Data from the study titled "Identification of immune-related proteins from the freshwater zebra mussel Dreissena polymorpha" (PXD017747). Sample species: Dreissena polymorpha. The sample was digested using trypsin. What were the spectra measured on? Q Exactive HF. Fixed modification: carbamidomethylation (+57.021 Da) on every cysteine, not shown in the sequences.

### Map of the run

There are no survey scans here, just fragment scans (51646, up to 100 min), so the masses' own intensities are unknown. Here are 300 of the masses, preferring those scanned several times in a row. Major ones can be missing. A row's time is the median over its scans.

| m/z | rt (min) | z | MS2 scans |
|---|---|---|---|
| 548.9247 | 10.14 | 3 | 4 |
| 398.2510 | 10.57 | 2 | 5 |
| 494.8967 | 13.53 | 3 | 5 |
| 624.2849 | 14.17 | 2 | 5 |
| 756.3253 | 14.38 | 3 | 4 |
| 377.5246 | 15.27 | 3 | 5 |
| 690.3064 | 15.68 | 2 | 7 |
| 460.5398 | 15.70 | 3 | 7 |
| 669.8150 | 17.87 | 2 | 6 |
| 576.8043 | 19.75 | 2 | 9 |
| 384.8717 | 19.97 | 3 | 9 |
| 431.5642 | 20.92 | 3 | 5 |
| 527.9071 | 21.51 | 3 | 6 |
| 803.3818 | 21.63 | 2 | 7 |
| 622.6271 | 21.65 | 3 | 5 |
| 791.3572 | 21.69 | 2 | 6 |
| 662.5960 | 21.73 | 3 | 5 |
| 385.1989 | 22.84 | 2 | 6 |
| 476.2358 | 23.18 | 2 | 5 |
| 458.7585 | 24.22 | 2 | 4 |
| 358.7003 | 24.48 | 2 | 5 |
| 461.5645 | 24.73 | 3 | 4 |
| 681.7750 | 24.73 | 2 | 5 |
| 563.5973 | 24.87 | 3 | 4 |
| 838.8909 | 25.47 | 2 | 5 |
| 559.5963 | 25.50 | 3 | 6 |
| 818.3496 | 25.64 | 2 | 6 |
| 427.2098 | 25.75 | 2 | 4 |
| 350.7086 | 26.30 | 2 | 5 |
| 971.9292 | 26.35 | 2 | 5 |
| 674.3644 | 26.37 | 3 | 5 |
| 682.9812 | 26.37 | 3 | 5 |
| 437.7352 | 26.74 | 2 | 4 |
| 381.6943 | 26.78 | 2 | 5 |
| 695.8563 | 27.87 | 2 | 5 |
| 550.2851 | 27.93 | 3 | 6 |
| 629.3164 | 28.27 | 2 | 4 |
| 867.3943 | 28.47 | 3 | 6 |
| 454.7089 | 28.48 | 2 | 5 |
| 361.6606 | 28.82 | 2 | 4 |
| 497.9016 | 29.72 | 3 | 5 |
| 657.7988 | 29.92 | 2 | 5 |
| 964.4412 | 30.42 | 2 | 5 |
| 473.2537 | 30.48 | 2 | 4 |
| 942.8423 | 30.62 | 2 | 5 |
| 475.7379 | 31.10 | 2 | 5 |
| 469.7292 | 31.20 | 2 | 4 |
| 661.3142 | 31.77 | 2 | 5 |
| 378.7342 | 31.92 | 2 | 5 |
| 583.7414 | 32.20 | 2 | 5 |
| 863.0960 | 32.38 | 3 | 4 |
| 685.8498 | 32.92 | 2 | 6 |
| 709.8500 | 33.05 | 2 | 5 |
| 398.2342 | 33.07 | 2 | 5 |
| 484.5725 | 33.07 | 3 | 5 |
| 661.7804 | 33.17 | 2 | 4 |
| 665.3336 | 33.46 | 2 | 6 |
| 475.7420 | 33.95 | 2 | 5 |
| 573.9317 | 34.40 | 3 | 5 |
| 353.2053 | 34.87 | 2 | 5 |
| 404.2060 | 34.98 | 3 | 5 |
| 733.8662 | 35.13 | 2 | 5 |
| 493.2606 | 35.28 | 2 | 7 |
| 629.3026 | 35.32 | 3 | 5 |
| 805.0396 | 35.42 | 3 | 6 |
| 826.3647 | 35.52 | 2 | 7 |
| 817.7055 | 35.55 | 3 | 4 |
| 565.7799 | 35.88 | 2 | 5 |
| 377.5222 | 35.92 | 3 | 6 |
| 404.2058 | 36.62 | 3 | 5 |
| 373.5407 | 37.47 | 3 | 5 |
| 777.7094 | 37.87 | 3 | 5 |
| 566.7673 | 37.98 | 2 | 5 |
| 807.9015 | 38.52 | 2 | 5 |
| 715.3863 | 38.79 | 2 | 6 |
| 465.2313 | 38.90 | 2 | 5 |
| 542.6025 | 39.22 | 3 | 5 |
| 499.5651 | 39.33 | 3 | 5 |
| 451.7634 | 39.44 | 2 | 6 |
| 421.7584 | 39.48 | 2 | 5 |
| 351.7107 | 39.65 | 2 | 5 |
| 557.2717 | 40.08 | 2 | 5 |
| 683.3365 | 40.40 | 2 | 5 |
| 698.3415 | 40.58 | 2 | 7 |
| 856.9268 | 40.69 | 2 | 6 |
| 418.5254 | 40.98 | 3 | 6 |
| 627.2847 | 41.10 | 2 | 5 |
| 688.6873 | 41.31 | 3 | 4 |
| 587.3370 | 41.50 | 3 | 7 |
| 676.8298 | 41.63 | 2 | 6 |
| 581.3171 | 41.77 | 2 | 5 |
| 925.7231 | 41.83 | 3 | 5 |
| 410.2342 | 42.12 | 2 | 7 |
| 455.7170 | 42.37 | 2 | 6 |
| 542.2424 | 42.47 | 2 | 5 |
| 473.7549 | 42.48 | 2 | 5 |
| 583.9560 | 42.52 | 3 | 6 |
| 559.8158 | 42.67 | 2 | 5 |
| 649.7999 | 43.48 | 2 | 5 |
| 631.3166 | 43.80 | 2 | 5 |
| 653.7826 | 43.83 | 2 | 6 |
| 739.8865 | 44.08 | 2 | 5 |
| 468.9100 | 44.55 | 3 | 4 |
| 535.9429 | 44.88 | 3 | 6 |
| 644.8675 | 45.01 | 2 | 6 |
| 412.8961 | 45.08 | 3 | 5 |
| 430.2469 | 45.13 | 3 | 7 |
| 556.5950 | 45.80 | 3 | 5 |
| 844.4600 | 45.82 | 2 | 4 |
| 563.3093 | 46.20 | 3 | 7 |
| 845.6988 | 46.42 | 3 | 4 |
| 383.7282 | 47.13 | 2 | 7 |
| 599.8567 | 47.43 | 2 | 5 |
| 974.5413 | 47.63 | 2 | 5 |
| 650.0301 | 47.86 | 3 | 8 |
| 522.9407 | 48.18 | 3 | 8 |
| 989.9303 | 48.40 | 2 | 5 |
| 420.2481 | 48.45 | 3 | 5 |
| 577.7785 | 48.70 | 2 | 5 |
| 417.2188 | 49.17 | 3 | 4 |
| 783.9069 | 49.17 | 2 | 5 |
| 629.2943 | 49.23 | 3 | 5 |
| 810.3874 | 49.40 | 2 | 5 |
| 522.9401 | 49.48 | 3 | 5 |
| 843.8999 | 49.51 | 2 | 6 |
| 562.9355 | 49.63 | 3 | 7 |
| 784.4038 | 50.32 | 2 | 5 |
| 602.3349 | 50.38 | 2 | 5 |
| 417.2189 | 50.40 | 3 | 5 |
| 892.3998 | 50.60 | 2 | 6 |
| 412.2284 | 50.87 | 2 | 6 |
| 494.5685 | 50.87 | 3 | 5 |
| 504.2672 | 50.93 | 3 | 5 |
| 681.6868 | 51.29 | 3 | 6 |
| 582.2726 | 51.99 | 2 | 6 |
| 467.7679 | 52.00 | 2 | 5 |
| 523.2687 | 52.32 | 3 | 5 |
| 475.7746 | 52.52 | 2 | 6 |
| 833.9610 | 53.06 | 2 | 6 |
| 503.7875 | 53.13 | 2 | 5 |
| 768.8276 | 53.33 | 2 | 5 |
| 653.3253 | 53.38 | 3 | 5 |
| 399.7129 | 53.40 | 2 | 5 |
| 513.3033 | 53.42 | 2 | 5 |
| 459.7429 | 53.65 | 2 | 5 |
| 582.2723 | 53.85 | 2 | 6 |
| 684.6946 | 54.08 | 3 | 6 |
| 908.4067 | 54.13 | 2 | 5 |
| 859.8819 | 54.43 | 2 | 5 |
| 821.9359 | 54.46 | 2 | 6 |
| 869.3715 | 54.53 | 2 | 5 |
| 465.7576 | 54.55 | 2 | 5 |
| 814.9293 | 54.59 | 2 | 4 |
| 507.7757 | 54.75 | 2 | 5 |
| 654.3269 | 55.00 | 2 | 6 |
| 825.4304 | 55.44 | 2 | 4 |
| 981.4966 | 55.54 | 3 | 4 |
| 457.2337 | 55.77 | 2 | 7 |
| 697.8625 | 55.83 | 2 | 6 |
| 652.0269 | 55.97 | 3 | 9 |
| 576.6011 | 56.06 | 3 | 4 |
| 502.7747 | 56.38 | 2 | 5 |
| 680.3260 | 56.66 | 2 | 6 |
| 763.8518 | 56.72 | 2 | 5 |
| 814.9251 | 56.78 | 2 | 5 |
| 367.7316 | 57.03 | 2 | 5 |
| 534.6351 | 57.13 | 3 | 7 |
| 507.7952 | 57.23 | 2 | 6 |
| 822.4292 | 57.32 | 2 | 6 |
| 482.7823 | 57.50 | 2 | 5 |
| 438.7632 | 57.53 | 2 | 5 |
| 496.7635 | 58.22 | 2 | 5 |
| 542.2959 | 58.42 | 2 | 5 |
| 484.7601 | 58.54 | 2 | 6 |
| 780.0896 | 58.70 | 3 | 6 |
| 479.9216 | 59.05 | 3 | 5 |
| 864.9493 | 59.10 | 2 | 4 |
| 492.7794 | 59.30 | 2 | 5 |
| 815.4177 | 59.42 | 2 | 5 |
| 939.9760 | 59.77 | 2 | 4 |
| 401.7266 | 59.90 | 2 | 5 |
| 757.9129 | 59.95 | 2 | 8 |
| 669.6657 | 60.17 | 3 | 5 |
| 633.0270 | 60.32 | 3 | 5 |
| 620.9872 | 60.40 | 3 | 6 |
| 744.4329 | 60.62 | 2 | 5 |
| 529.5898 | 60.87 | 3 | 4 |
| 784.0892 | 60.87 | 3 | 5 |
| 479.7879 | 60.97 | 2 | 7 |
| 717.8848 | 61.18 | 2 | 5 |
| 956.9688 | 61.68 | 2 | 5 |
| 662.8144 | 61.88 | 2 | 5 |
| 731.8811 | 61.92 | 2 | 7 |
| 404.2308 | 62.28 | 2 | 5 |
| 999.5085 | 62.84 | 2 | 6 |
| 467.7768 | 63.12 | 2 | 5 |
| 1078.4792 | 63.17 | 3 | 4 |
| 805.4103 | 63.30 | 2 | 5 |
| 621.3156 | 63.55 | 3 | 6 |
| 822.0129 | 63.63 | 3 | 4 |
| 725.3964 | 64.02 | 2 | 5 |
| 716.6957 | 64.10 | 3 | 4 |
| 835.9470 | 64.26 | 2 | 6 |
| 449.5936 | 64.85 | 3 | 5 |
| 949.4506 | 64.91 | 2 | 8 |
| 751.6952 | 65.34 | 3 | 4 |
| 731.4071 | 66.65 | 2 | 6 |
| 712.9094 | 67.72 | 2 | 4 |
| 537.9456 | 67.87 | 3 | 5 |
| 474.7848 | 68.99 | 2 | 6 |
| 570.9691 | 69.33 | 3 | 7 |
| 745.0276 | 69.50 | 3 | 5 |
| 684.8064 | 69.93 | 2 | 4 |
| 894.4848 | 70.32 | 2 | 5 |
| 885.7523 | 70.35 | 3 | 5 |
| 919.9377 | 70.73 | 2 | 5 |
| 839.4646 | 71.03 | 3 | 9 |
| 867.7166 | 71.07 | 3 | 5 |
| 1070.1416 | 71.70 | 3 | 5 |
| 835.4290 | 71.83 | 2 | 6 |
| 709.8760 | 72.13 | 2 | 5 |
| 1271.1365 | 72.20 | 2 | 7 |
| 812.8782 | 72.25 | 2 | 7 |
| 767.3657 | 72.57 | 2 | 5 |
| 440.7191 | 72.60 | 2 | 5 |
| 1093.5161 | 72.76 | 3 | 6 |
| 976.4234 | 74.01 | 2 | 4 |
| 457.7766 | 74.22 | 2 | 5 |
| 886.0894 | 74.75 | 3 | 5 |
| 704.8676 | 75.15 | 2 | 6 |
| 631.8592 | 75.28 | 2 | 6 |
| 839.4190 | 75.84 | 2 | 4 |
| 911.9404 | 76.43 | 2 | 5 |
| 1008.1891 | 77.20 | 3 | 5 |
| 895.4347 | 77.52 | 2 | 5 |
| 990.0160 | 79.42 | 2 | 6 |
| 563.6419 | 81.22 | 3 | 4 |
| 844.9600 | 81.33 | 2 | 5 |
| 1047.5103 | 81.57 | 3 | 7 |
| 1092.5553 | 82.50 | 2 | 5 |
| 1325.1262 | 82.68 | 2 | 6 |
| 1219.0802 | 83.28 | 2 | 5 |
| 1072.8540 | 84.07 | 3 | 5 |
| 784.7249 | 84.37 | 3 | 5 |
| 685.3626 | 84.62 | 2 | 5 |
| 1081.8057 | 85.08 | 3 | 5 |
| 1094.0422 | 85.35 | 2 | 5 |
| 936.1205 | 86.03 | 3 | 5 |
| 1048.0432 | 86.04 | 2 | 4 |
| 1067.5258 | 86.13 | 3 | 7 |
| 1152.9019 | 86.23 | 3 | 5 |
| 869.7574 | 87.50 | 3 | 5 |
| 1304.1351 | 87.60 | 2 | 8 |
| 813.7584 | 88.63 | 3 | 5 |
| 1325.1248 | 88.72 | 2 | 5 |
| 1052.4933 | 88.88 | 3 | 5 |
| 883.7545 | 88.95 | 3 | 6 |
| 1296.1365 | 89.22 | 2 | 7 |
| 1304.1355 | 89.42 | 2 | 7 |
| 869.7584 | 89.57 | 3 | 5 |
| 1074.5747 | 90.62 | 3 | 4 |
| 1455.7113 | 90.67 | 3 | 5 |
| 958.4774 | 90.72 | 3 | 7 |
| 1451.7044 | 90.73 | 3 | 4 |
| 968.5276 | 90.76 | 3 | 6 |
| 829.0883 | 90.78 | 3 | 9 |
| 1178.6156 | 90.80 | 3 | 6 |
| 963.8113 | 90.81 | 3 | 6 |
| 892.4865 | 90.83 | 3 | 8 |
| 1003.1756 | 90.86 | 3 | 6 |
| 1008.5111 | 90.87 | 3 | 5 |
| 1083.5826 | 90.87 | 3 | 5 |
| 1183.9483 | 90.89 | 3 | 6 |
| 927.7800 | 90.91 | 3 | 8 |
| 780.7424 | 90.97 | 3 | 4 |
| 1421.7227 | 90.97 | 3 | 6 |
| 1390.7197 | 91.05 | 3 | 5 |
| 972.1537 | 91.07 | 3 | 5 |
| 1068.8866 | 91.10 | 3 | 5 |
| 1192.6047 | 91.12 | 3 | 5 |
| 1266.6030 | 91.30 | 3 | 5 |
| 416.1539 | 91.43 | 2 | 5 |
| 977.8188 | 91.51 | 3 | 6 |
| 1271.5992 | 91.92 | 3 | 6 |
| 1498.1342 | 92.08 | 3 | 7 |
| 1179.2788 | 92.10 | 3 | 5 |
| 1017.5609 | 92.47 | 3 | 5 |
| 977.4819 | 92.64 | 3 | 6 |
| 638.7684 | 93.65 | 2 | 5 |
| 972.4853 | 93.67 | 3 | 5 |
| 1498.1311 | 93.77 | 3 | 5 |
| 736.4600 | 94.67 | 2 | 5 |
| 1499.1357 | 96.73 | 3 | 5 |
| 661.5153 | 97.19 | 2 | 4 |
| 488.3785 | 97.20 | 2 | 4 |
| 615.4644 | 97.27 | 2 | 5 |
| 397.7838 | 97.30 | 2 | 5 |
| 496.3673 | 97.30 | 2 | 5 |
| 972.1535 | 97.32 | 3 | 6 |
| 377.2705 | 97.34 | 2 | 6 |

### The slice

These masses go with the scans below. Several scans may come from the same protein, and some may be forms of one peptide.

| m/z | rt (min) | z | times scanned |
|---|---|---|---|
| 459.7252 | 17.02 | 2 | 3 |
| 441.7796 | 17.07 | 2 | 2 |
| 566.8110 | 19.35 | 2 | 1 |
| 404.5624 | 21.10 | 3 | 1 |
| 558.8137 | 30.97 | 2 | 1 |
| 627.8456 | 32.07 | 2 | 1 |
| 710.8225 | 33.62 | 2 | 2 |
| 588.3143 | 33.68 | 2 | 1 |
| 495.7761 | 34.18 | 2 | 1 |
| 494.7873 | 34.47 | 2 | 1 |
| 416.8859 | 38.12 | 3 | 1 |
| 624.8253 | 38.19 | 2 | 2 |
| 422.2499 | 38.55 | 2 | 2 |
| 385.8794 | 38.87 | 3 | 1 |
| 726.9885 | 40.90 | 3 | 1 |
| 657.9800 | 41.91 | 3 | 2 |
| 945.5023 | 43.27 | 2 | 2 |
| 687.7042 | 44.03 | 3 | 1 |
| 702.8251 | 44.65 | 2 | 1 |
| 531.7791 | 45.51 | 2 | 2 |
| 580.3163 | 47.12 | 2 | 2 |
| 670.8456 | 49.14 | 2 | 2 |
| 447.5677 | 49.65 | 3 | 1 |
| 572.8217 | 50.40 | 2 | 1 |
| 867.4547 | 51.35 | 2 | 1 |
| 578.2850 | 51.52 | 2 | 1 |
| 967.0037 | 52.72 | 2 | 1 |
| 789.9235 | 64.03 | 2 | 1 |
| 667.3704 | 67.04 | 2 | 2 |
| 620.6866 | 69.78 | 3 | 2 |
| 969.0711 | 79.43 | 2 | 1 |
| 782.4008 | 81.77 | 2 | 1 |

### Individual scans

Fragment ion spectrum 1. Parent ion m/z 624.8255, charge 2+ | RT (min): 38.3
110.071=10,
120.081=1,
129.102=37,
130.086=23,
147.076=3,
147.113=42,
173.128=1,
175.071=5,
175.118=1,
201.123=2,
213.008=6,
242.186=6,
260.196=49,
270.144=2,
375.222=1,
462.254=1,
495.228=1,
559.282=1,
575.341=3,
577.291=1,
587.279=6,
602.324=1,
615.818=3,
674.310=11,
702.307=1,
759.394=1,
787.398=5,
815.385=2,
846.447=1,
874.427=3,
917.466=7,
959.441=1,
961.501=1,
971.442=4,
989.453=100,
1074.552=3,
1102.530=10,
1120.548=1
Proposed peptide: SSIDRDISDLK [confident, 99%]
Protein: MIB/HERC2 domain-containing protein (DPMN_077952, A0A9D3YQA5)
What each peak is:
mz,ion
989.453,b9
260.196,y2
147.113,y1
129.102,y1-H2O
130.086,y1-NH3
674.310,b6
1102.530,b10
242.186,y2-H2O
787.398,b7
175.071,b2
971.442,b9-H2O
147.076,a2
874.427,b8
575.341,y5
615.818,precursor-H2O++
270.144,b3-H2O
201.123,int SI
759.394,a7
495.228,b9++
559.282,b5
375.222,y3
961.501,y8
462.254,y4
173.128,int SI-CO

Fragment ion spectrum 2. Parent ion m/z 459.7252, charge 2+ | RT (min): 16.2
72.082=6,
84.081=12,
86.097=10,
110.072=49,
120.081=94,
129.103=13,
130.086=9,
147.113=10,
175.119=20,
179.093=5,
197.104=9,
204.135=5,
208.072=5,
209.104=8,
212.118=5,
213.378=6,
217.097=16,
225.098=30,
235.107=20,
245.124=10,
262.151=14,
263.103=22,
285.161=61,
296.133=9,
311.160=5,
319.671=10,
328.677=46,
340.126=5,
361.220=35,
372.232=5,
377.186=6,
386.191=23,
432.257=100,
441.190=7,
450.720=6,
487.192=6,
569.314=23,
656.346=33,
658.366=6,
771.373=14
Proposed peptide: FDSHAVSR [confident, 99%]
Protein: MIB/HERC2 domain-containing protein (DPMN_077952, A0A9D3YQA5)
What each peak is:
mz,ion
432.257,y4
120.081,immonium F
285.161,y5++
110.072,immonium H
328.677,y6++
361.220,y3
656.346,y6
225.098,int SH
569.314,y5
386.191,y7++
263.103,b2
175.119,y1
235.107,a2
262.151,y2
771.373,y7
319.671,y6-H2O++
245.124,y2-NH3
197.104,int SH-CO
296.133,int SHA
209.104,int HA
377.186,y7-H2O++
450.720,precursor-H2O++
72.082,immonium V
487.192,b4
340.126,int DSH

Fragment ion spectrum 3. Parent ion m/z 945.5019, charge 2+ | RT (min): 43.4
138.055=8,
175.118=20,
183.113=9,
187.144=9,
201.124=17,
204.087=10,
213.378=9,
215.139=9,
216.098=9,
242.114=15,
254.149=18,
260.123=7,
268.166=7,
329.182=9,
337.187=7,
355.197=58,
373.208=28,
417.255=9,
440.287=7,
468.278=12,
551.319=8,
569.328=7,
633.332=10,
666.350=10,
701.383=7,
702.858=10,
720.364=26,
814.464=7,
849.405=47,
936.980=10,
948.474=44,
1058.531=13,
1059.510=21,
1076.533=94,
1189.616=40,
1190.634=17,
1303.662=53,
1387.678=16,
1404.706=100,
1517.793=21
Proposed peptide: LSATITNIQVESSENKR [confident, 99%]
Protein: MIB/HERC2 domain-containing protein (DPMN_077952, A0A9D3YQA5)
What each peak is:
mz,ion
1404.706,y12
1076.533,y9
355.197,b4-H2O
1303.662,y11
849.405,y7
948.474,y8
1189.616,y10
373.208,b4
720.364,y6
1059.510,y9-NH3
1517.793,y13
175.118,y1
254.149,b3-H2O
201.124,b2
1387.678,y12-NH3
242.114,int SAT-H2O
1058.531,y9-H2O
468.278,b5-H2O
702.858,y12++
936.980,precursor-NH3++
633.332,y5
329.182,int ITN
417.255,y3
215.139,int TI
187.144,int TI-CO
216.098,int TN
183.113,b2-H2O
569.328,b6-H2O
814.464,b8
701.383,b7
260.123,int SAT

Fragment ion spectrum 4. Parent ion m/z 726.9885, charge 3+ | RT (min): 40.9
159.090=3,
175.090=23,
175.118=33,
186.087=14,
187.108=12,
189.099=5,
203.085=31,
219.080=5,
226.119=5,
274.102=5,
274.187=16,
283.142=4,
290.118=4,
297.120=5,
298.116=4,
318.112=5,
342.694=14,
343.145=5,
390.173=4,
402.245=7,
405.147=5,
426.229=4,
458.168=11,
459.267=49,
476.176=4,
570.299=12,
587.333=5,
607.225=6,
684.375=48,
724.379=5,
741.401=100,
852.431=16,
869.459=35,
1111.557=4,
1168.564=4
Proposed peptide: no reliable match
Some peaks fit a peptide that may have been co-isolated: MAMSADMAGGSGGGQQGPQGQVR, 3+, precursor 726.65. Ions: y1 175.118, b2 203.085, y2 274.187, y3 402.245, y4 459.267, b6 607.225, y6 684.375, y7 741.401, y8 869.459, y11 1111.557

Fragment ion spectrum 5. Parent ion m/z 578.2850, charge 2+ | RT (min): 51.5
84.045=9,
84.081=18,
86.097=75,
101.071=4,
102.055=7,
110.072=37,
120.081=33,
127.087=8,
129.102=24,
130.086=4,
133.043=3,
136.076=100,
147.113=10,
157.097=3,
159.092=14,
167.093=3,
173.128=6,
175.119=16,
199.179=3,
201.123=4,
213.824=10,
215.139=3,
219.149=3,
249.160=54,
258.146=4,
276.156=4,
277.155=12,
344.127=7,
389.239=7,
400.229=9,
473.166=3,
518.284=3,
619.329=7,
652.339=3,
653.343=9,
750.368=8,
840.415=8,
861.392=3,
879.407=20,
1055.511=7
Proposed peptide: YLEMTEIEK [confident, 99%]
Protein: Uncharacterized protein (DPMN_135413, A0A9D4JCT8)
What each peak is:
mz,ion
136.076,immonium Y
86.097,immonium L/I
249.160,a2
129.102,y1-H2O
879.407,y7
84.081,immonium K-NH3
277.155,b2
147.113,y1
84.045,immonium E-H2O
750.368,y6
389.239,y3
619.329,y5
102.055,immonium E
276.156,y2
258.146,y2-H2O
130.086,y1-NH3
518.284,y4
861.392,y7-H2O

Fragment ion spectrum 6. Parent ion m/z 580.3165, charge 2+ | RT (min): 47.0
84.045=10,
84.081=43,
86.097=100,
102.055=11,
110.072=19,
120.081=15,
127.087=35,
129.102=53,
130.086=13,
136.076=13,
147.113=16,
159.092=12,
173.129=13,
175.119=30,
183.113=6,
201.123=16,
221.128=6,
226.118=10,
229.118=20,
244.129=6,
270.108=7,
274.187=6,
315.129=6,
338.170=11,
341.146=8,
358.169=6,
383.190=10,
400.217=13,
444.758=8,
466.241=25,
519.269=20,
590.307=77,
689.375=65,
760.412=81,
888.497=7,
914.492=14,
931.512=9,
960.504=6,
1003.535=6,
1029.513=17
Proposed peptide: IDK(+43.01)AVANMVR [fairly confident, 85%]; else other [doubtful, 15%]
Protein: MIB/HERC2 domain-containing protein (DPMN_077952, A0A9D3YQA5)
What each peak is:
mz,ion
86.097,immonium L/I
760.412,y7
590.307,y5
689.375,y6
175.119,y1
519.269,y4
229.118,b2
1029.513,y9-NH3
201.123,a2
914.492,y8-NH3
400.217,b3
383.190,b3-NH3
931.512,y8
274.187,y2
358.169,int DK(+43.01)A

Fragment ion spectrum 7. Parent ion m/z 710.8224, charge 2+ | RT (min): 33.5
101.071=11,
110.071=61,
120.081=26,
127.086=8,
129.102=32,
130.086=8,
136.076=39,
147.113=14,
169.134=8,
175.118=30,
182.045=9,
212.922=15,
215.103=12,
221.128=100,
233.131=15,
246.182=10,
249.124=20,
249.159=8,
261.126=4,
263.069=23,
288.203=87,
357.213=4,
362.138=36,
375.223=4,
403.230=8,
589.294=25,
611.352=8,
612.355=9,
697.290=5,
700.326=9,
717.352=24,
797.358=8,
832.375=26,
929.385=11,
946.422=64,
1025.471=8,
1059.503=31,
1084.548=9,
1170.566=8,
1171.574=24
Proposed peptide: VDM(+15.99)INDQGEDIR [confident, 99%]
Protein: glutathione transferase (DPMN_049577, A0A9D4CEL0)
What each peak is:
mz,ion
288.203,y2
946.422,y8
362.138,b3
1059.503,y9
175.118,y1
832.375,y7
589.294,y5
717.352,y6
263.069,int DM(+15.99)
233.131,int M(+15.99)I-CO
215.103,b2
101.071,immonium Q
700.326,y6-NH3
403.230,y3
261.126,int M(+15.99)I

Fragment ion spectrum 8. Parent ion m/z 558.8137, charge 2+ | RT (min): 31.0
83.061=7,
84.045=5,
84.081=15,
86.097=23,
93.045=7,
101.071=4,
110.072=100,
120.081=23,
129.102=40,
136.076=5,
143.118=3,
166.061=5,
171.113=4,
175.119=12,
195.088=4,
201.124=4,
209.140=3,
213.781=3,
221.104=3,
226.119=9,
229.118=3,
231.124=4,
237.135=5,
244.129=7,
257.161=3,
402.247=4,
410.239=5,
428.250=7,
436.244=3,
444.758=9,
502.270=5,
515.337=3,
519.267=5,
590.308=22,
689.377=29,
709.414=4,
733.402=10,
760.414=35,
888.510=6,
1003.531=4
Against scan 6, this peptide measures about 43.01 Da lighter. The peaks in common include scan 6's b2, y1, y4, y5, y6 and y7. Moved by the same mass: scan 6's y8 to 888.510.
Proposed peptide: IDKAVANMVR [confident, 99%]
Protein: MIB/HERC2 domain-containing protein (DPMN_077952, A0A9D3YQA5)
What each peak is:
mz,ion
760.414,y7
689.377,y6
86.097,immonium L/I
590.308,y5
84.081,immonium K-NH3
175.119,y1
444.758,y8++
428.250,b4
888.510,y8
502.270,y9++
410.239,b4-H2O
519.267,y4
1003.531,y9
201.124,a2
229.118,b2
436.244,y8-NH3++
257.161,y2-NH3

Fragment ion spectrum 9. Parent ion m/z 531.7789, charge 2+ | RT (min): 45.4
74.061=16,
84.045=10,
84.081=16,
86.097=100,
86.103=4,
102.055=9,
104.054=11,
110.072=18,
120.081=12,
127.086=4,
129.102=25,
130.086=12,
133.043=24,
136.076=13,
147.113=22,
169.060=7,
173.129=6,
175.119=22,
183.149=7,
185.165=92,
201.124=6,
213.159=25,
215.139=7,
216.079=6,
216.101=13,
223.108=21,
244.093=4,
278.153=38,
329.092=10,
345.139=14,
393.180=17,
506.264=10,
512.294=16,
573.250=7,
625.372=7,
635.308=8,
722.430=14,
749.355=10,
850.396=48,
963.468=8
Proposed peptide: VLTNELDMK [confident, 99%]
Protein: C1q domain-containing protein (DPMN_190397, A0A9D4DU40)
What each peak is:
mz,ion
86.097,immonium L/I
185.165,a2
850.396,y7
278.153,y2
129.102,y1-H2O
213.159,b2
147.113,y1
393.180,y3
74.061,immonium T
84.081,immonium K-NH3
345.139,int TNE
130.086,y1-NH3
104.054,immonium M
749.355,y6
506.264,y4
84.045,immonium E-H2O
102.055,immonium E
635.308,y5
215.139,int LT
244.093,int NE

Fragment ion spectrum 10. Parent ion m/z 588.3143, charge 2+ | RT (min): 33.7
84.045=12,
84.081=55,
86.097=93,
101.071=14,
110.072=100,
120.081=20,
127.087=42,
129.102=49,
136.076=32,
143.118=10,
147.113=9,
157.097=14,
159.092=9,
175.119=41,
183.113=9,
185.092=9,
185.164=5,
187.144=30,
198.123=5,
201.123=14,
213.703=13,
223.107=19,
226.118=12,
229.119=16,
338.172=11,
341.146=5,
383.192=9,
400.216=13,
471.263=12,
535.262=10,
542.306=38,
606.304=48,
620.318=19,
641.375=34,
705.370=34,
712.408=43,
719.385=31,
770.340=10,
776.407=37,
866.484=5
Compared with scan 6, the neutral mass is about 16.00 Da heavier. The peaks in common include scan 6's b2, b3 and y1. Shifted by that mass: scan 6's y4 to 535.262, y5 to 606.304, y6 to 705.370, y7 to 776.407.
Proposed peptide: IDK(+43.01)AVANM(+15.99)VR [fairly confident, 85%]; else other [doubtful, 15%]
Protein: MIB/HERC2 domain-containing protein (DPMN_077952, A0A9D3YQA5)
What each peak is:
mz,ion
86.097,immonium L/I
606.304,y5
712.408,y7-CH4SO
175.119,y1
542.306,y5-CH4SO
776.407,y7
641.375,y6-CH4SO
705.370,y6
229.119,b2
201.123,a2
400.216,b3
471.263,y4-CH4SO
535.262,y4
383.192,b3-NH3

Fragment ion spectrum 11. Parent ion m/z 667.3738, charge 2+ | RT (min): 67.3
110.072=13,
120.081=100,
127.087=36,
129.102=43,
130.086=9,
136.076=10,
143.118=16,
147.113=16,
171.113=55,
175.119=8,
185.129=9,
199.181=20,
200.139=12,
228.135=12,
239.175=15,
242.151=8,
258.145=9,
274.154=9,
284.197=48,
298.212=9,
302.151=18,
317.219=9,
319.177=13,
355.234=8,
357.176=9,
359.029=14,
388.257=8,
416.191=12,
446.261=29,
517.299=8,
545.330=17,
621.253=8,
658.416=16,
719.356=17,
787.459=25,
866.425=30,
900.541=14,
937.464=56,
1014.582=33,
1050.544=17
Proposed peptide: VALIAFSDEAAVK [confident, 99%]
Protein: VWFA domain-containing protein (DPMN_105193, A0A9D4K1N8)
What each peak is:
mz,ion
120.081,immonium F
937.464,y9
171.113,b2
284.197,b3
129.102,y1-H2O
866.425,y8
1050.544,y10
719.356,y7
147.113,y1
143.118,a2
185.129,int AL
298.212,int ALI
130.086,y1-NH3
317.219,y3
517.299,y5
388.257,y4
242.151,int AAV

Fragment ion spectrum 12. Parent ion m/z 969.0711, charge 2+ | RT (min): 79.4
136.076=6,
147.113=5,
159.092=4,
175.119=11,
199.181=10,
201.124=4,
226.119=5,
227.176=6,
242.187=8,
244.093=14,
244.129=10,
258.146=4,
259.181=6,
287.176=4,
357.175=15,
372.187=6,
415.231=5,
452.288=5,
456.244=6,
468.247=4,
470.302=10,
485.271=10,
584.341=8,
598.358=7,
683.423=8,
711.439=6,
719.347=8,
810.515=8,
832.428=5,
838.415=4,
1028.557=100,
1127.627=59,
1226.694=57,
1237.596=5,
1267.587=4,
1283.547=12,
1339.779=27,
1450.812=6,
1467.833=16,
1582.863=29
Proposed peptide: ILKDQLVVPVIYFYAR [confident, 99%]
Protein: C1q domain-containing protein (DPMN_190397, A0A9D4DU40)
What each peak is:
mz,ion
1028.557,y8
1127.627,y9
1226.694,y10
1582.863,y13
1339.779,y11
1467.833,y12
357.175,int DQL
244.093,int DQ
175.119,y1
470.302,b4
199.181,a2
485.271,int LKDQ
244.129,int KD
242.187,int LK
810.515,b7
719.347,y5
598.358,b5
711.439,b6
372.187,int KDQ
456.244,int DQLV
1450.812,y12-NH3
136.076,immonium Y
227.176,b2
832.428,y6
452.288,b4-H2O

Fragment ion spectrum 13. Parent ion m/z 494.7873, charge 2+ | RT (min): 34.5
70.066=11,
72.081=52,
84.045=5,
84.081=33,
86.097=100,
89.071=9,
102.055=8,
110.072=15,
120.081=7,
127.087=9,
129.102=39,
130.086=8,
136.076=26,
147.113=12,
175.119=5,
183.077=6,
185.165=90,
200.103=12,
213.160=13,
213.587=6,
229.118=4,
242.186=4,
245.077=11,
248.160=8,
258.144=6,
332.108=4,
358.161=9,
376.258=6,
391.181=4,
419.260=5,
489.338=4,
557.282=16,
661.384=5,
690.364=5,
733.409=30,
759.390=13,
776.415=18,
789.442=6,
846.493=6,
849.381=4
Proposed peptide: VIDELK(+43.01)TK [fairly confident, 85%]; else other [doubtful, 15%]
Protein: MIB/HERC2 domain-containing protein (DPMN_077952, A0A9D3YQA5)
What each peak is:
mz,ion
86.097,immonium L/I
185.165,a2
72.081,immonium V
129.102,y1-H2O
84.081,immonium K-NH3
776.415,y6
759.390,y6-NH3
213.160,b2
147.113,y1
245.077,int DE
358.161,int IDE
102.055,immonium E
248.160,y2
130.086,y1-NH3
84.045,immonium E-H2O
419.260,y3
661.384,y5
229.118,int ID

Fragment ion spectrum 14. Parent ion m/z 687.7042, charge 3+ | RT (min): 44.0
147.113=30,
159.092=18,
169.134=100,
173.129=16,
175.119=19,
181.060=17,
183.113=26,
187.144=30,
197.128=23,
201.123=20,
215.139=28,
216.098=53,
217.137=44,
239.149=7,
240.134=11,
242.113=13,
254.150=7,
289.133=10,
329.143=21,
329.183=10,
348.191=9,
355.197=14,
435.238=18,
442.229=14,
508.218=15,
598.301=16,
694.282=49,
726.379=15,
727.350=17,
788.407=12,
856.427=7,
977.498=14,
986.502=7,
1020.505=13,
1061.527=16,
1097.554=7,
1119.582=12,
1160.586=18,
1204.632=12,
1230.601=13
Proposed peptide: LSATITNIQVESSENK(+43.01)RK [doubtful, 30%]; else other [leaning, 70%]
Protein: MIB/HERC2 domain-containing protein (DPMN_077952, A0A9D3YQA5), if the peptide is right
What each peak is:
mz,ion
147.113,y1
183.113,b2-H2O
201.123,b2
173.129,a2
355.197,b4-H2O
1230.601,y10-NH3
1020.505,y8
788.407,y13++
1119.582,y9
329.183,int ITN
254.150,b3-H2O

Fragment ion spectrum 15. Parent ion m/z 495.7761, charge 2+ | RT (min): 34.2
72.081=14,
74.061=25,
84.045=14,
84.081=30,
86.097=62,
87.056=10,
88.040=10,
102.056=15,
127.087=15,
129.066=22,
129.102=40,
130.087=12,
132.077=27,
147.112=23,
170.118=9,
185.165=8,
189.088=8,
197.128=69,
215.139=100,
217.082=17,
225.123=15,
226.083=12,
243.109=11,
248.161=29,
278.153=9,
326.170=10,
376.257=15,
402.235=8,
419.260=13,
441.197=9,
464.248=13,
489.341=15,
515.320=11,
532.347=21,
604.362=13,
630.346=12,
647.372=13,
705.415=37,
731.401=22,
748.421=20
Proposed peptide: EITDLK(+43.01)TK [fairly confident, 90%]
Protein: MIB/HERC2 domain-containing protein (DPMN_077952, A0A9D3YQA5)
What each peak is:
mz,ion
215.139,a2
86.097,immonium L/I
129.102,y1-H2O
84.081,immonium K-NH3
248.161,y2
74.061,immonium T
147.112,y1
731.401,y6-NH3
532.347,y4
748.421,y6
217.082,int TD
225.123,b2-H2O
102.056,a1
84.045,immonium E-H2O
647.372,y5
419.260,y3
130.087,y1-NH3
630.346,y5-NH3
515.320,y4-NH3
326.170,b3-H2O
88.040,immonium D
441.197,b4-H2O
189.088,int TD-CO
402.235,y3-NH3

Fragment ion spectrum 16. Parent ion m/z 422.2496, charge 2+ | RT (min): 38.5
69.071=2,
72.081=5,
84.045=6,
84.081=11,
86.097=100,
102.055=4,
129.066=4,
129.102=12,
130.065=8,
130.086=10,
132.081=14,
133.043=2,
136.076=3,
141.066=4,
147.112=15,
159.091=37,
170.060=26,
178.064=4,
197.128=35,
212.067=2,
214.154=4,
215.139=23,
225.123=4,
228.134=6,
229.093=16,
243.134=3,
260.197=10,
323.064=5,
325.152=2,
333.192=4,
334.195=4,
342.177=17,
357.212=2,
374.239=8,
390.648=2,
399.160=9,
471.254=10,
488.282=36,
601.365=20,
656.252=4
Proposed peptide: ELINNLK [fairly confident, 95%]
Protein: MIB/HERC2 domain-containing protein (DPMN_077952, A0A9D3YQA5)
What each peak is:
mz,ion
86.097,immonium L/I
488.282,y4
215.139,a2
601.365,y5
342.177,int INN
229.093,int NN
147.112,y1
129.102,y1-H2O
84.081,immonium K-NH3
260.197,y2
130.086,y1-NH3
471.254,y4-NH3
374.239,y3
228.134,int IN
84.045,immonium E-H2O
102.055,a1
225.123,b2-H2O
243.134,b2
357.212,y3-NH3

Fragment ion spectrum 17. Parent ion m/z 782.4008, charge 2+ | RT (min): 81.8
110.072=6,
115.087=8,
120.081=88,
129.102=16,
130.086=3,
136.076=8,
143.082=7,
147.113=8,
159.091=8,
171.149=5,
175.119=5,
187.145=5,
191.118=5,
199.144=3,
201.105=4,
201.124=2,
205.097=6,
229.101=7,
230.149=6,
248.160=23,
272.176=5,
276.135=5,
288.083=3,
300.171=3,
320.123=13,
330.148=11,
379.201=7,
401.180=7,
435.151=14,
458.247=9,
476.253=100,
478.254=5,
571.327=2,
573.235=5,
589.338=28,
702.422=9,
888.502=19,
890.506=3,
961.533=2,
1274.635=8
Proposed peptide: AAFGDDVWILPMTK [confident, 99%]
Protein: NodB homology domain-containing protein (DPMN_078222, A0A9D3YNE7)
What each peak is:
mz,ion
476.253,y4
120.081,immonium F
589.338,y5
248.160,y2
888.502,y7
129.102,y1-H2O
435.151,int FGDD
320.123,int FGD
330.148,int PMT
702.422,y6
458.247,y4-H2O
159.091,immonium W
1274.635,y11
147.113,y1
115.087,a2
401.180,int DVW
379.201,y3
143.082,b2
229.101,int PM
230.149,y2-H2O
205.097,int FG
272.176,int WI-CO
276.135,int AFG
201.105,int PM-CO
130.086,y1-NH3
300.171,int WI
288.083,int GDD
571.327,y5-H2O

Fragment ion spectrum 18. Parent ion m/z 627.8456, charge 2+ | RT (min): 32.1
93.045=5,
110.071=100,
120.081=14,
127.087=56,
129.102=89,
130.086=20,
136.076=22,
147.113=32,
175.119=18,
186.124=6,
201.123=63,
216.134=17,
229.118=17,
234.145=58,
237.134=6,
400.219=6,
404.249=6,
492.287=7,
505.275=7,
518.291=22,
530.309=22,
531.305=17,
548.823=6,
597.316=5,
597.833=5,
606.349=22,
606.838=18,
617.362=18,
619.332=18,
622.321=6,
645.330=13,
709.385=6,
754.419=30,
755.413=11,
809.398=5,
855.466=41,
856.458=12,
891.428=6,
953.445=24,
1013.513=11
Proposed peptide: DLK(+43.01)THVNGISK [fairly confident, 85%]; else other [doubtful, 15%]
Protein: MIB/HERC2 domain-containing protein (DPMN_077952, A0A9D3YQA5)
What each peak is:
mz,ion
110.071,immonium H
129.102,y1-H2O
201.123,a2
234.145,y2
855.466,y8
147.113,y1
754.419,y7
518.291,y5
130.086,y1-NH3
619.332,precursor-NH3++
617.362,y6
216.134,y2-H2O
229.118,b2
505.275,y9-NH3++
237.134,int HV
400.219,b3
891.428,b8-NH3
404.249,y4

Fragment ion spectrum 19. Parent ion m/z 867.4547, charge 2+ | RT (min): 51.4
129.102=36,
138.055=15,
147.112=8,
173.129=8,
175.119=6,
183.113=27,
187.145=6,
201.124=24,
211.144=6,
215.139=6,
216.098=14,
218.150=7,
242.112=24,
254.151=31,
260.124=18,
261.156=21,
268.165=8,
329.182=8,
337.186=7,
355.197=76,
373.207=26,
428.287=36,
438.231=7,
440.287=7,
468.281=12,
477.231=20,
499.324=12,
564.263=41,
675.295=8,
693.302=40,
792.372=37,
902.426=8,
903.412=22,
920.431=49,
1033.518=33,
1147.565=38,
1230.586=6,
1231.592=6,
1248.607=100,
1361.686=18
Against scan 3, this peptide measures about 156.09 Da lighter. The peaks in common include scan 3's b2 and b4. Moved by the same mass: that scan's y3 to 261.156 (y2 here), y5 to 477.231 (y4 here), y6 to 564.263 (y5 here), y7 to 693.302 (y6 here), y8 to 792.372 (y7 here).
Proposed peptide: LSATITNIQVESSENK [fairly confident, 90%]
Protein: MIB/HERC2 domain-containing protein (DPMN_077952, A0A9D3YQA5)
What each peak is:
mz,ion
1248.607,y11
355.197,b4-H2O
920.431,y8
564.263,y5
693.302,y6
1147.565,y10
792.372,y7
129.102,y1-H2O
1033.518,y9
254.151,b3-H2O
183.113,b2-H2O
373.207,b4
242.112,int SAT-H2O
201.124,b2
903.412,y8-NH3
261.156,y2
477.231,y4
260.124,int SAT
1361.686,y12
216.098,int TN
468.281,b5-H2O
173.129,a2
329.182,int ITN
675.295,y6-H2O
147.112,y1
902.426,y8-H2O
187.145,int TI-CO
1231.592,y11-NH3
215.139,int TI
1230.586,y11-H2O

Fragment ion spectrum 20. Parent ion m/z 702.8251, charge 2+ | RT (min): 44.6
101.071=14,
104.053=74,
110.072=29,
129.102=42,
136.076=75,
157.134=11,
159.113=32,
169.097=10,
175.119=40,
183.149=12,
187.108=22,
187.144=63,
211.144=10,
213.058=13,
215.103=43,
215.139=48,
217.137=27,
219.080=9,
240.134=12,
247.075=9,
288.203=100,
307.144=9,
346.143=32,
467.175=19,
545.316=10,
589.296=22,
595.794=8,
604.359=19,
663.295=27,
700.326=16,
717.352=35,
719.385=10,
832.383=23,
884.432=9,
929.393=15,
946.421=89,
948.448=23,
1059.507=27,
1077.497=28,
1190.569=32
Against scan 7, this peptide measures about 15.99 Da lighter. The peaks in common include that scan's b2, y1, y2, y5, y6, y7, y8 and y9. Shifted by that mass: that scan's b3 to 346.143.
Proposed peptide: VDMINDQGEDIR [confident, 99%]
Protein: glutathione transferase (DPMN_049577, A0A9D4CEL0)
What each peak is:
mz,ion
288.203,y2
946.421,y8
104.053,immonium M
215.103,b2
175.119,y1
717.352,y6
346.143,b3
1059.507,y9
832.383,y7
589.296,y5
187.108,a2
700.326,y6-NH3
929.393,y8-NH3
101.071,immonium Q
219.080,int DM-CO
247.075,int DM

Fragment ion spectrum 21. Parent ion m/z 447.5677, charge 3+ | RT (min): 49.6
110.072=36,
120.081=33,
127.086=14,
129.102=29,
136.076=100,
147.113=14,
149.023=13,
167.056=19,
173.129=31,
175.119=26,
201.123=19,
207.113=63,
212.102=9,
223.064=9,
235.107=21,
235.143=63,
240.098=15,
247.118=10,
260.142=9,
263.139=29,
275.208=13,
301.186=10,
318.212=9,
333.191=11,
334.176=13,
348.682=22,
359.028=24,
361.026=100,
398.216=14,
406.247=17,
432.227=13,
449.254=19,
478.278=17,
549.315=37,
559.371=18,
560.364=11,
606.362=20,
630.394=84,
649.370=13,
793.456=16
Proposed peptide: SFEQTVTVMK(+43.01)K [leaning, 75%]; else other [doubtful, 25%]
Protein: MIB/HERC2 domain-containing protein (DPMN_077952, A0A9D3YQA5), if the peptide is right
What each peak is:
mz,ion
207.113,a2
120.081,immonium F
129.102,y1-H2O
235.107,b2
449.254,y3
147.113,y1
432.227,y3-NH3
649.370,y5
301.186,y2-NH3
318.212,y2

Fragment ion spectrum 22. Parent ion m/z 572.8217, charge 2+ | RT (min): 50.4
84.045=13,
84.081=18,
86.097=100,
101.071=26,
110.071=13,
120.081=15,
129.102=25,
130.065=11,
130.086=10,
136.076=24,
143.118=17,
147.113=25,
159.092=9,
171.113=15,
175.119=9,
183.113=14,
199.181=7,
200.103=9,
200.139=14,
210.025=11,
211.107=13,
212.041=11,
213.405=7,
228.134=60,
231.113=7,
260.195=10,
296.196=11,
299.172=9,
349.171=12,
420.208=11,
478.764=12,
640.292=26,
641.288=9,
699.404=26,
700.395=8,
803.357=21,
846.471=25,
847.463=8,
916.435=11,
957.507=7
Proposed peptide: VAQFGGPEVLK [confident, 99%]
Protein: Enoyl reductase (ER) domain-containing protein (DPMN_156160, A0A9D4FQ72)
What each peak is:
mz,ion
86.097,immonium L/I
101.071,immonium Q
699.404,y7
129.102,y1-H2O
846.471,y8
147.113,y1
84.081,immonium K-NH3
143.118,a2
120.081,immonium F
171.113,b2
84.045,immonium E-H2O
478.764,y9-H2O++
260.195,y2
130.086,y1-NH3
299.172,b3
957.507,y9-NH3
Further peaks fit a co-eluting peptide: LNIYGYASDK, 2+, precursor 572.29. Ions: b2 228.134, y3 349.171, y4 420.208, y6 640.292, y7 803.357, y8 916.435

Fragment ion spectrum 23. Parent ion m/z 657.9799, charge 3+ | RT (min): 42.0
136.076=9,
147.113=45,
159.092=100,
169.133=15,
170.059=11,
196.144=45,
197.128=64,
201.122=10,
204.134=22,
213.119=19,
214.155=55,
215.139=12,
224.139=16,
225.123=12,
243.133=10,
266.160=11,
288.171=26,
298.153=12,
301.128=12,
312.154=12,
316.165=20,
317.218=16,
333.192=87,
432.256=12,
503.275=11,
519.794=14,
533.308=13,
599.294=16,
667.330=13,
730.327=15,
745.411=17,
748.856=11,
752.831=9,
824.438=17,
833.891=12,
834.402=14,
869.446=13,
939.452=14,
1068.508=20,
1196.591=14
Proposed peptide: QISM(+15.99)YHKEDGSFTVWK [leaning, 75%]; else other [doubtful, 25%]
What each peak is:
mz,ion
159.092,immonium W
333.192,y2
214.155,a2
147.113,y1
316.165,y2-NH3
1068.508,y9
824.438,y7
224.139,b2-H2O
1196.591,y10
939.452,y8
533.308,y4
667.330,y11++
432.256,y3
312.154,b3-NH3
301.128,int YH
225.123,b2-NH3
748.856,y12++
266.160,int HK
201.122,int IS
136.076,immonium Y

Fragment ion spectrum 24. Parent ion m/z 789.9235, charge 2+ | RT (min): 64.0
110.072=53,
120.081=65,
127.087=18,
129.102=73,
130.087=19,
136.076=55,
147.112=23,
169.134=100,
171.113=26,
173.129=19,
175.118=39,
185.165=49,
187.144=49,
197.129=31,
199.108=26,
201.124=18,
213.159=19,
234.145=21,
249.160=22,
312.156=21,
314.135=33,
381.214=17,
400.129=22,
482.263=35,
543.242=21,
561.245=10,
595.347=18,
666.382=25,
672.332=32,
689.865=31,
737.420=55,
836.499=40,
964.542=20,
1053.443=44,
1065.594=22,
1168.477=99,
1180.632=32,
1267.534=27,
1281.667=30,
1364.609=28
Proposed peptide: ISPTDTQVAALTFSK [confident, 99%]
Protein: a variant or close relative of VWFA domain-containing protein (DPMN_105193, A0A9D4K1N8)
What each peak is:
mz,ion
129.102,y1-H2O
120.081,immonium F
737.420,y7
836.499,y8
482.263,y4
314.135,int PTD
1180.632,y11
689.865,y13++
1281.667,y12
666.382,y6
147.112,y1
1065.594,y10
543.242,int PTDTQ
234.145,y2
964.542,y9
173.129,a2
130.087,y1-NH3
595.347,y5
201.124,b2
381.214,y3

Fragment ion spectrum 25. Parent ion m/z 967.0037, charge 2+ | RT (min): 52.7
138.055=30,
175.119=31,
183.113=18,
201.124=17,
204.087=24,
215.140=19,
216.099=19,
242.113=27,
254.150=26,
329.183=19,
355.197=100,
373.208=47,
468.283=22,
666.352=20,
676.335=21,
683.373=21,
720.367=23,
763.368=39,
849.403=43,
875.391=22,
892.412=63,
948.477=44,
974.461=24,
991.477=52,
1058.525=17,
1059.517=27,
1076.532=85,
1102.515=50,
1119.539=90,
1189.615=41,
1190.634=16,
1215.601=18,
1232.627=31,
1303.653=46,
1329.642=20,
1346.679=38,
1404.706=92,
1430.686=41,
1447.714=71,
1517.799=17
Against scan 3, this peptide measures about 43.00 Da heavier. The peaks in common include scan 3's b2, b4 and y1. Shifted by that mass: that scan's y5 to 676.335, y6 to 763.368, y7 to 892.412, y8 to 991.477, y9 to 1119.539.
Proposed peptide: LSATITNIQVESSENK(+43.01)R [fairly confident, 85%]; else other [doubtful, 15%]
Protein: MIB/HERC2 domain-containing protein (DPMN_077952, A0A9D3YQA5)
What each peak is:
mz,ion
355.197,b4-H2O
1119.539,y9
1447.714,y12
892.412,y7
991.477,y8
1102.515,y9-NH3
373.208,b4
1430.686,y12-NH3
763.368,y6
1232.627,y10
175.119,y1
254.150,b3-H2O
974.461,y8-NH3
875.391,y7-NH3
468.283,b5-H2O
676.335,y5
683.373,b7-H2O
1329.642,y11-NH3
215.140,int TI
216.099,int TN
329.183,int ITN
183.113,b2-H2O
1215.601,y10-NH3
201.124,b2

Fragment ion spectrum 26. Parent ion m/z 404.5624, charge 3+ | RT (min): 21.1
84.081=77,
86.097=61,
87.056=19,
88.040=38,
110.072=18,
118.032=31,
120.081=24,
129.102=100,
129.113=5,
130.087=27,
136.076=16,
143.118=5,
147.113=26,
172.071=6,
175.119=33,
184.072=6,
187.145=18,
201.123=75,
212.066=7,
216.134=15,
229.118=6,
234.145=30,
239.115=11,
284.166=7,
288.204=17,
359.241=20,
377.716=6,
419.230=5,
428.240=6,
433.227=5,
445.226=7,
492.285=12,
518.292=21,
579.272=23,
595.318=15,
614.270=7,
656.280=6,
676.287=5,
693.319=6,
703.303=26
Relative to scan 18, the neutral mass is about 43.01 Da lighter. The peaks in common include that scan's b2, y1, y2 and y5.
Proposed peptide: DLKTHVNGISK [confident, 99%]
Protein: MIB/HERC2 domain-containing protein (DPMN_077952, A0A9D3YQA5)
What each peak is:
mz,ion
129.102,y1-H2O
84.081,immonium K-NH3
201.123,a2
86.097,immonium L/I
88.040,a1
234.145,y2
130.087,y1-NH3
147.113,y1
518.292,y5
87.056,immonium N
110.072,immonium H
595.318,b5
216.134,y2-H2O
492.285,y9++
239.115,int TH
229.118,b2
172.071,int NG
377.716,y7++
428.240,y8++
433.227,b8++
419.230,y8-H2O++

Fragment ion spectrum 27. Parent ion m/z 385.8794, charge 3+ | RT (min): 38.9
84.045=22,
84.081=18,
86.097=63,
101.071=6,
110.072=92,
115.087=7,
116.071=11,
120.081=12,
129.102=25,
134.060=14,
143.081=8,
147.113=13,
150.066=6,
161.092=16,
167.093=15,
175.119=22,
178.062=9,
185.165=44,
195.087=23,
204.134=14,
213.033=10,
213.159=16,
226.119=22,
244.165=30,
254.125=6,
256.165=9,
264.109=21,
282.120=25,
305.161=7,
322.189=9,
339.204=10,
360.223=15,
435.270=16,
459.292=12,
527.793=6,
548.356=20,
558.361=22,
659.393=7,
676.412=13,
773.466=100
Proposed peptide: TSGHPQLLFR [confident, 99%]
Protein: Uncharacterized protein (DPMN_135413, A0A9D4JCT8)
What each peak is:
mz,ion
773.466,y6
110.072,immonium H
86.097,immonium L/I
282.120,int SGH
195.087,int GH
175.119,y1
226.119,int PQ
84.045,immonium Q-NH3
264.109,int SGH-H2O
548.356,y4
435.270,y3
161.092,a2
167.093,int GH-CO
676.412,y5
120.081,immonium F
339.204,int PQL
322.189,y2
659.393,y5-NH3
305.161,y2-NH3
527.793,y9++
101.071,immonium Q

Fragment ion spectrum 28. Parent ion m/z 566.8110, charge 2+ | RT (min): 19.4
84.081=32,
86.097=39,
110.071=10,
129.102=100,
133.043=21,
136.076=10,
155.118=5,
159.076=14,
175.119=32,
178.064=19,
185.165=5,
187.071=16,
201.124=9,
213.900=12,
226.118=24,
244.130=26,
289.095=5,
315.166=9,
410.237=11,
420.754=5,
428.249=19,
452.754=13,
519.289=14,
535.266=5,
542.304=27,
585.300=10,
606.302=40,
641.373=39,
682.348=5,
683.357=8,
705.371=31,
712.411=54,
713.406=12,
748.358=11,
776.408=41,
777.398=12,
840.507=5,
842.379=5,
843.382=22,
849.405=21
Compared with scan 8, this peptide measures about 15.99 Da heavier. Recurring here: that scan's b4 and y1. Shifted by that mass, divided by the ion's charge: that scan's y4 to 535.266, y5 to 606.302, y6 to 705.371, y7 to 776.408, y8++ to 452.754.
Proposed peptide: IDKAVANM(+15.99)VR [confident, 99%]
Protein: MIB/HERC2 domain-containing protein (DPMN_077952, A0A9D3YQA5)
What each peak is:
mz,ion
712.411,y7-CH4SO
776.408,y7
606.302,y5
86.097,immonium L/I
641.373,y6-CH4SO
84.081,immonium K-NH3
175.119,y1
705.371,y6
542.304,y5-CH4SO
428.249,b4
452.754,y8++
410.237,b4-H2O
201.124,a2
315.166,int DKA
535.266,y4
420.754,y8-CH4SO++
840.507,y8-CH4SO

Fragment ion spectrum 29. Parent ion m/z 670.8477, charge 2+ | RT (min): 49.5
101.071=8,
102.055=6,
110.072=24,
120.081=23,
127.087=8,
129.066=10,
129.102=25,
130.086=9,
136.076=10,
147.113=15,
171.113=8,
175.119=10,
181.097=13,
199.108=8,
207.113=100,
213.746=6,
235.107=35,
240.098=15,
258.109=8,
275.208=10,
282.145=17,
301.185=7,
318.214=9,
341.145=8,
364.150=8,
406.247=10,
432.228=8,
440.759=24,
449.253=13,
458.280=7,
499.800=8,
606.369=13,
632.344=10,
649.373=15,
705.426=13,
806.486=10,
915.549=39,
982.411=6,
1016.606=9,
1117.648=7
Proposed peptide: unknown

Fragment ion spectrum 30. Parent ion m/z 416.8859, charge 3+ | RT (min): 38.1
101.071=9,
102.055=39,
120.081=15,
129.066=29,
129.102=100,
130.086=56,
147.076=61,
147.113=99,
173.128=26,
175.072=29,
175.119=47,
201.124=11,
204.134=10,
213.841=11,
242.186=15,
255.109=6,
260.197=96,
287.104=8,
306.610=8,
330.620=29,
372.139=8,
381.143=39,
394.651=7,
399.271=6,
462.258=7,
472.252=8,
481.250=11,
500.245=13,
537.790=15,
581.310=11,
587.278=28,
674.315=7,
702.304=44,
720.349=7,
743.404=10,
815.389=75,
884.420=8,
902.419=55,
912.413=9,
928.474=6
Same neutral mass as scan 1, at another charge and at about the same time. Recurring here: that scan's b2, b6, y1, y2 and y4.
Proposed peptide: SSIDRDISDLK [confident, 99%]
Protein: MIB/HERC2 domain-containing protein (DPMN_077952, A0A9D3YQA5)
What each peak is:
mz,ion
129.102,y1-H2O
147.113,y1
260.197,y2
147.076,a2
130.086,y1-NH3
175.072,b2
242.186,y2-H2O
537.790,y9++
500.245,int IDRD
481.250,y8++
581.310,y10++
472.252,y8-H2O++
462.258,y4
674.315,b6

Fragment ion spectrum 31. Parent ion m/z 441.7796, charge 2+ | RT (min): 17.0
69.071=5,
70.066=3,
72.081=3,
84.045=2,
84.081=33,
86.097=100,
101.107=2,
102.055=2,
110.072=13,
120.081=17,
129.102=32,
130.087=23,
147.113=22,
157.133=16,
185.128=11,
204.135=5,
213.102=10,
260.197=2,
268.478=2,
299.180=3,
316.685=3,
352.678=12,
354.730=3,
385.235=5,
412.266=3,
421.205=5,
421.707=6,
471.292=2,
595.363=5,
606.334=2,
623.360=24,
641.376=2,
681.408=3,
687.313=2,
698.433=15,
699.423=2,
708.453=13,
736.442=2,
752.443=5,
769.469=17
Proposed peptide: IAARPNIK [confident, 98%]
Protein: glutathione transferase (DPMN_049577, A0A9D4CEL0)
What each peak is:
mz,ion
86.097,immonium L/I
84.081,immonium K-NH3
129.102,y1-H2O
623.360,b6
130.087,y1-NH3
147.113,y1
769.469,y7
157.133,a2
698.433,y6
708.453,a7
185.128,b2
385.235,y7++
595.363,a6
752.443,y7-NH3
70.066,immonium P
299.180,int AAR
681.408,y6-NH3
412.266,b4
471.292,y4
260.197,y2
606.334,b6-NH3
736.442,b7
101.107,immonium K

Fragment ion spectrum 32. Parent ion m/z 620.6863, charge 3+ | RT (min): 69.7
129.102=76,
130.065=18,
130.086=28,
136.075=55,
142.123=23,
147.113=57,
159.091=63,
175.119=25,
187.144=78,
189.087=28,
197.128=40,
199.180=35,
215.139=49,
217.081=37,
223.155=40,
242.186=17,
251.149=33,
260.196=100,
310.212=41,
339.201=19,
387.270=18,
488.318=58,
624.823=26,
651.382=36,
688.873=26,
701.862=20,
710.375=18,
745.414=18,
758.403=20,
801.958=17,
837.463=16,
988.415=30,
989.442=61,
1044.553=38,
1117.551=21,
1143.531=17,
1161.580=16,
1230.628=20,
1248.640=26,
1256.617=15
Proposed peptide: LTLIK(+43.01)SSIDRDISDLK [tentative, 40%]; else other [tentative, 60%]
Protein: MIB/HERC2 domain-containing protein (DPMN_077952, A0A9D3YQA5), if the peptide is right
What each peak is:
mz,ion
260.196,y2
187.144,a2
129.102,y1-H2O
147.113,y1
215.139,b2
310.212,b3-H2O
197.128,b2-H2O
130.086,y1-NH3
1248.640,y11
624.823,y11++
1230.628,y11-H2O
701.862,y12-NH3++
758.403,y13-NH3++
710.375,y12++
242.186,y2-H2O

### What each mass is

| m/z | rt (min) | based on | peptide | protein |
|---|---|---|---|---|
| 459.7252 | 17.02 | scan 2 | FDSHAVSR | MIB/HERC2 domain-containing protein (A0A9D3YQA5) |
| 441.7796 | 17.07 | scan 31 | IAARPNIK | glutathione transferase (A0A9D4CEL0) |
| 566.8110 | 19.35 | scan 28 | IDKAVANM(+15.99)VR | MIB/HERC2 domain-containing protein (A0A9D3YQA5) |
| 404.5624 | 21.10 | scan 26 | DLKTHVNGISK | MIB/HERC2 domain-containing protein (A0A9D3YQA5) |
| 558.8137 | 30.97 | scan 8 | IDKAVANMVR | MIB/HERC2 domain-containing protein (A0A9D3YQA5) |
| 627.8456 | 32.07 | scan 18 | DLK(+43.01)THVNGISK | MIB/HERC2 domain-containing protein (A0A9D3YQA5) |
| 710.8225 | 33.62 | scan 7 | VDM(+15.99)INDQGEDIR | glutathione transferase (A0A9D4CEL0) |
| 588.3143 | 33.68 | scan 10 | IDK(+43.01)AVANM(+15.99)VR | MIB/HERC2 domain-containing protein (A0A9D3YQA5) |
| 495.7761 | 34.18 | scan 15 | EITDLK(+43.01)TK | MIB/HERC2 domain-containing protein (A0A9D3YQA5) |
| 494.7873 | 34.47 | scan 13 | VIDELK(+43.01)TK | MIB/HERC2 domain-containing protein (A0A9D3YQA5) |
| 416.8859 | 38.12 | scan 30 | SSIDRDISDLK | MIB/HERC2 domain-containing protein (A0A9D3YQA5) |
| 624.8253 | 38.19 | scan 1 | SSIDRDISDLK | MIB/HERC2 domain-containing protein (A0A9D3YQA5) |
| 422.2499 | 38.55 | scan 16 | ELINNLK | MIB/HERC2 domain-containing protein (A0A9D3YQA5) |
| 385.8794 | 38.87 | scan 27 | TSGHPQLLFR | Uncharacterized protein (A0A9D4JCT8) |
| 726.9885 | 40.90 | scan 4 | unknown | - |
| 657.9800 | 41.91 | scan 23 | QISM(+15.99)YHKEDGSFTVWK (uncertain) | - |
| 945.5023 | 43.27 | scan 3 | LSATITNIQVESSENKR | MIB/HERC2 domain-containing protein (A0A9D3YQA5) |
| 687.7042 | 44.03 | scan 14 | LSATITNIQVESSENK(+43.01)RK (only a guess) | MIB/HERC2 domain-containing protein (A0A9D3YQA5), if the peptide is right |
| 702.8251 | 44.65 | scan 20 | VDMINDQGEDIR | glutathione transferase (A0A9D4CEL0) |
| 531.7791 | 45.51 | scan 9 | VLTNELDMK | C1q domain-containing protein (A0A9D4DU40) |
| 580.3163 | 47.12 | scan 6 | IDK(+43.01)AVANMVR | MIB/HERC2 domain-containing protein (A0A9D3YQA5) |
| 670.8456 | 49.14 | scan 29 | unknown | - |
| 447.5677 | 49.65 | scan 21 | SFEQTVTVMK(+43.01)K (uncertain) | MIB/HERC2 domain-containing protein (A0A9D3YQA5), if the peptide is right |
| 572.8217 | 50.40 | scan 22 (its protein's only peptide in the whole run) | VAQFGGPEVLK | Enoyl reductase (ER) domain-containing protein (A0A9D4FQ72) (rests on one peptide) |
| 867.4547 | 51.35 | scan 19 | LSATITNIQVESSENK | MIB/HERC2 domain-containing protein (A0A9D3YQA5) |
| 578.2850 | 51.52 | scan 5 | YLEMTEIEK | Uncharacterized protein (A0A9D4JCT8) |
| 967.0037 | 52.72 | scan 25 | LSATITNIQVESSENK(+43.01)R | MIB/HERC2 domain-containing protein (A0A9D3YQA5) |
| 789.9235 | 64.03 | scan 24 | ISPTDTQVAALTFSK | a variant or close relative of VWFA domain-containing protein (A0A9D4K1N8) |
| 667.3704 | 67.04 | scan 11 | VALIAFSDEAAVK | VWFA domain-containing protein (A0A9D4K1N8) |
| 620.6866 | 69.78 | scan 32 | LTLIK(+43.01)SSIDRDISDLK (only a guess) | MIB/HERC2 domain-containing protein (A0A9D3YQA5), if the peptide is right |
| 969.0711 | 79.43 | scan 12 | ILKDQLVVPVIYFYAR | C1q domain-containing protein (A0A9D4DU40) |
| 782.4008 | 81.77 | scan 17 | AAFGDDVWILPMTK | NodB homology domain-containing protein (A0A9D3YNE7) |

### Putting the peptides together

- Scans 1, 2, 3, 6, 8, 10, 13, 15, 16, 18, 19, 25, 26, 28 and 30: 9 peptides of MIB/HERC2 domain-containing protein (DPMN_077952, A0A9D3YQA5). These scans cover residues 40-50, 94-101, 112-128, 145-151, 190-208, 237-246 and 260-267 of its 383 residues. Scans 14, 21 and 32 may belong here too.
- Scans 5 and 27: 2 peptides of Uncharacterized protein (DPMN_135413, A0A9D4JCT8). These scans cover residues 83-92 and 154-162 of its 186 residues.
- Scans 7, 20 and 31: 2 peptides of glutathione transferase (DPMN_049577, A0A9D4CEL0). These scans cover residues 256-267 and 347-354 of its 373 residues.
- Scans 9 and 12: 2 peptides of C1q domain-containing protein (DPMN_190397, A0A9D4DU40). These scans cover residues 41-49 and 129-144 of its 266 residues.
- Scans 11 and 24: 2 peptides of VWFA domain-containing protein (DPMN_105193, A0A9D4K1N8) or of its close relatives.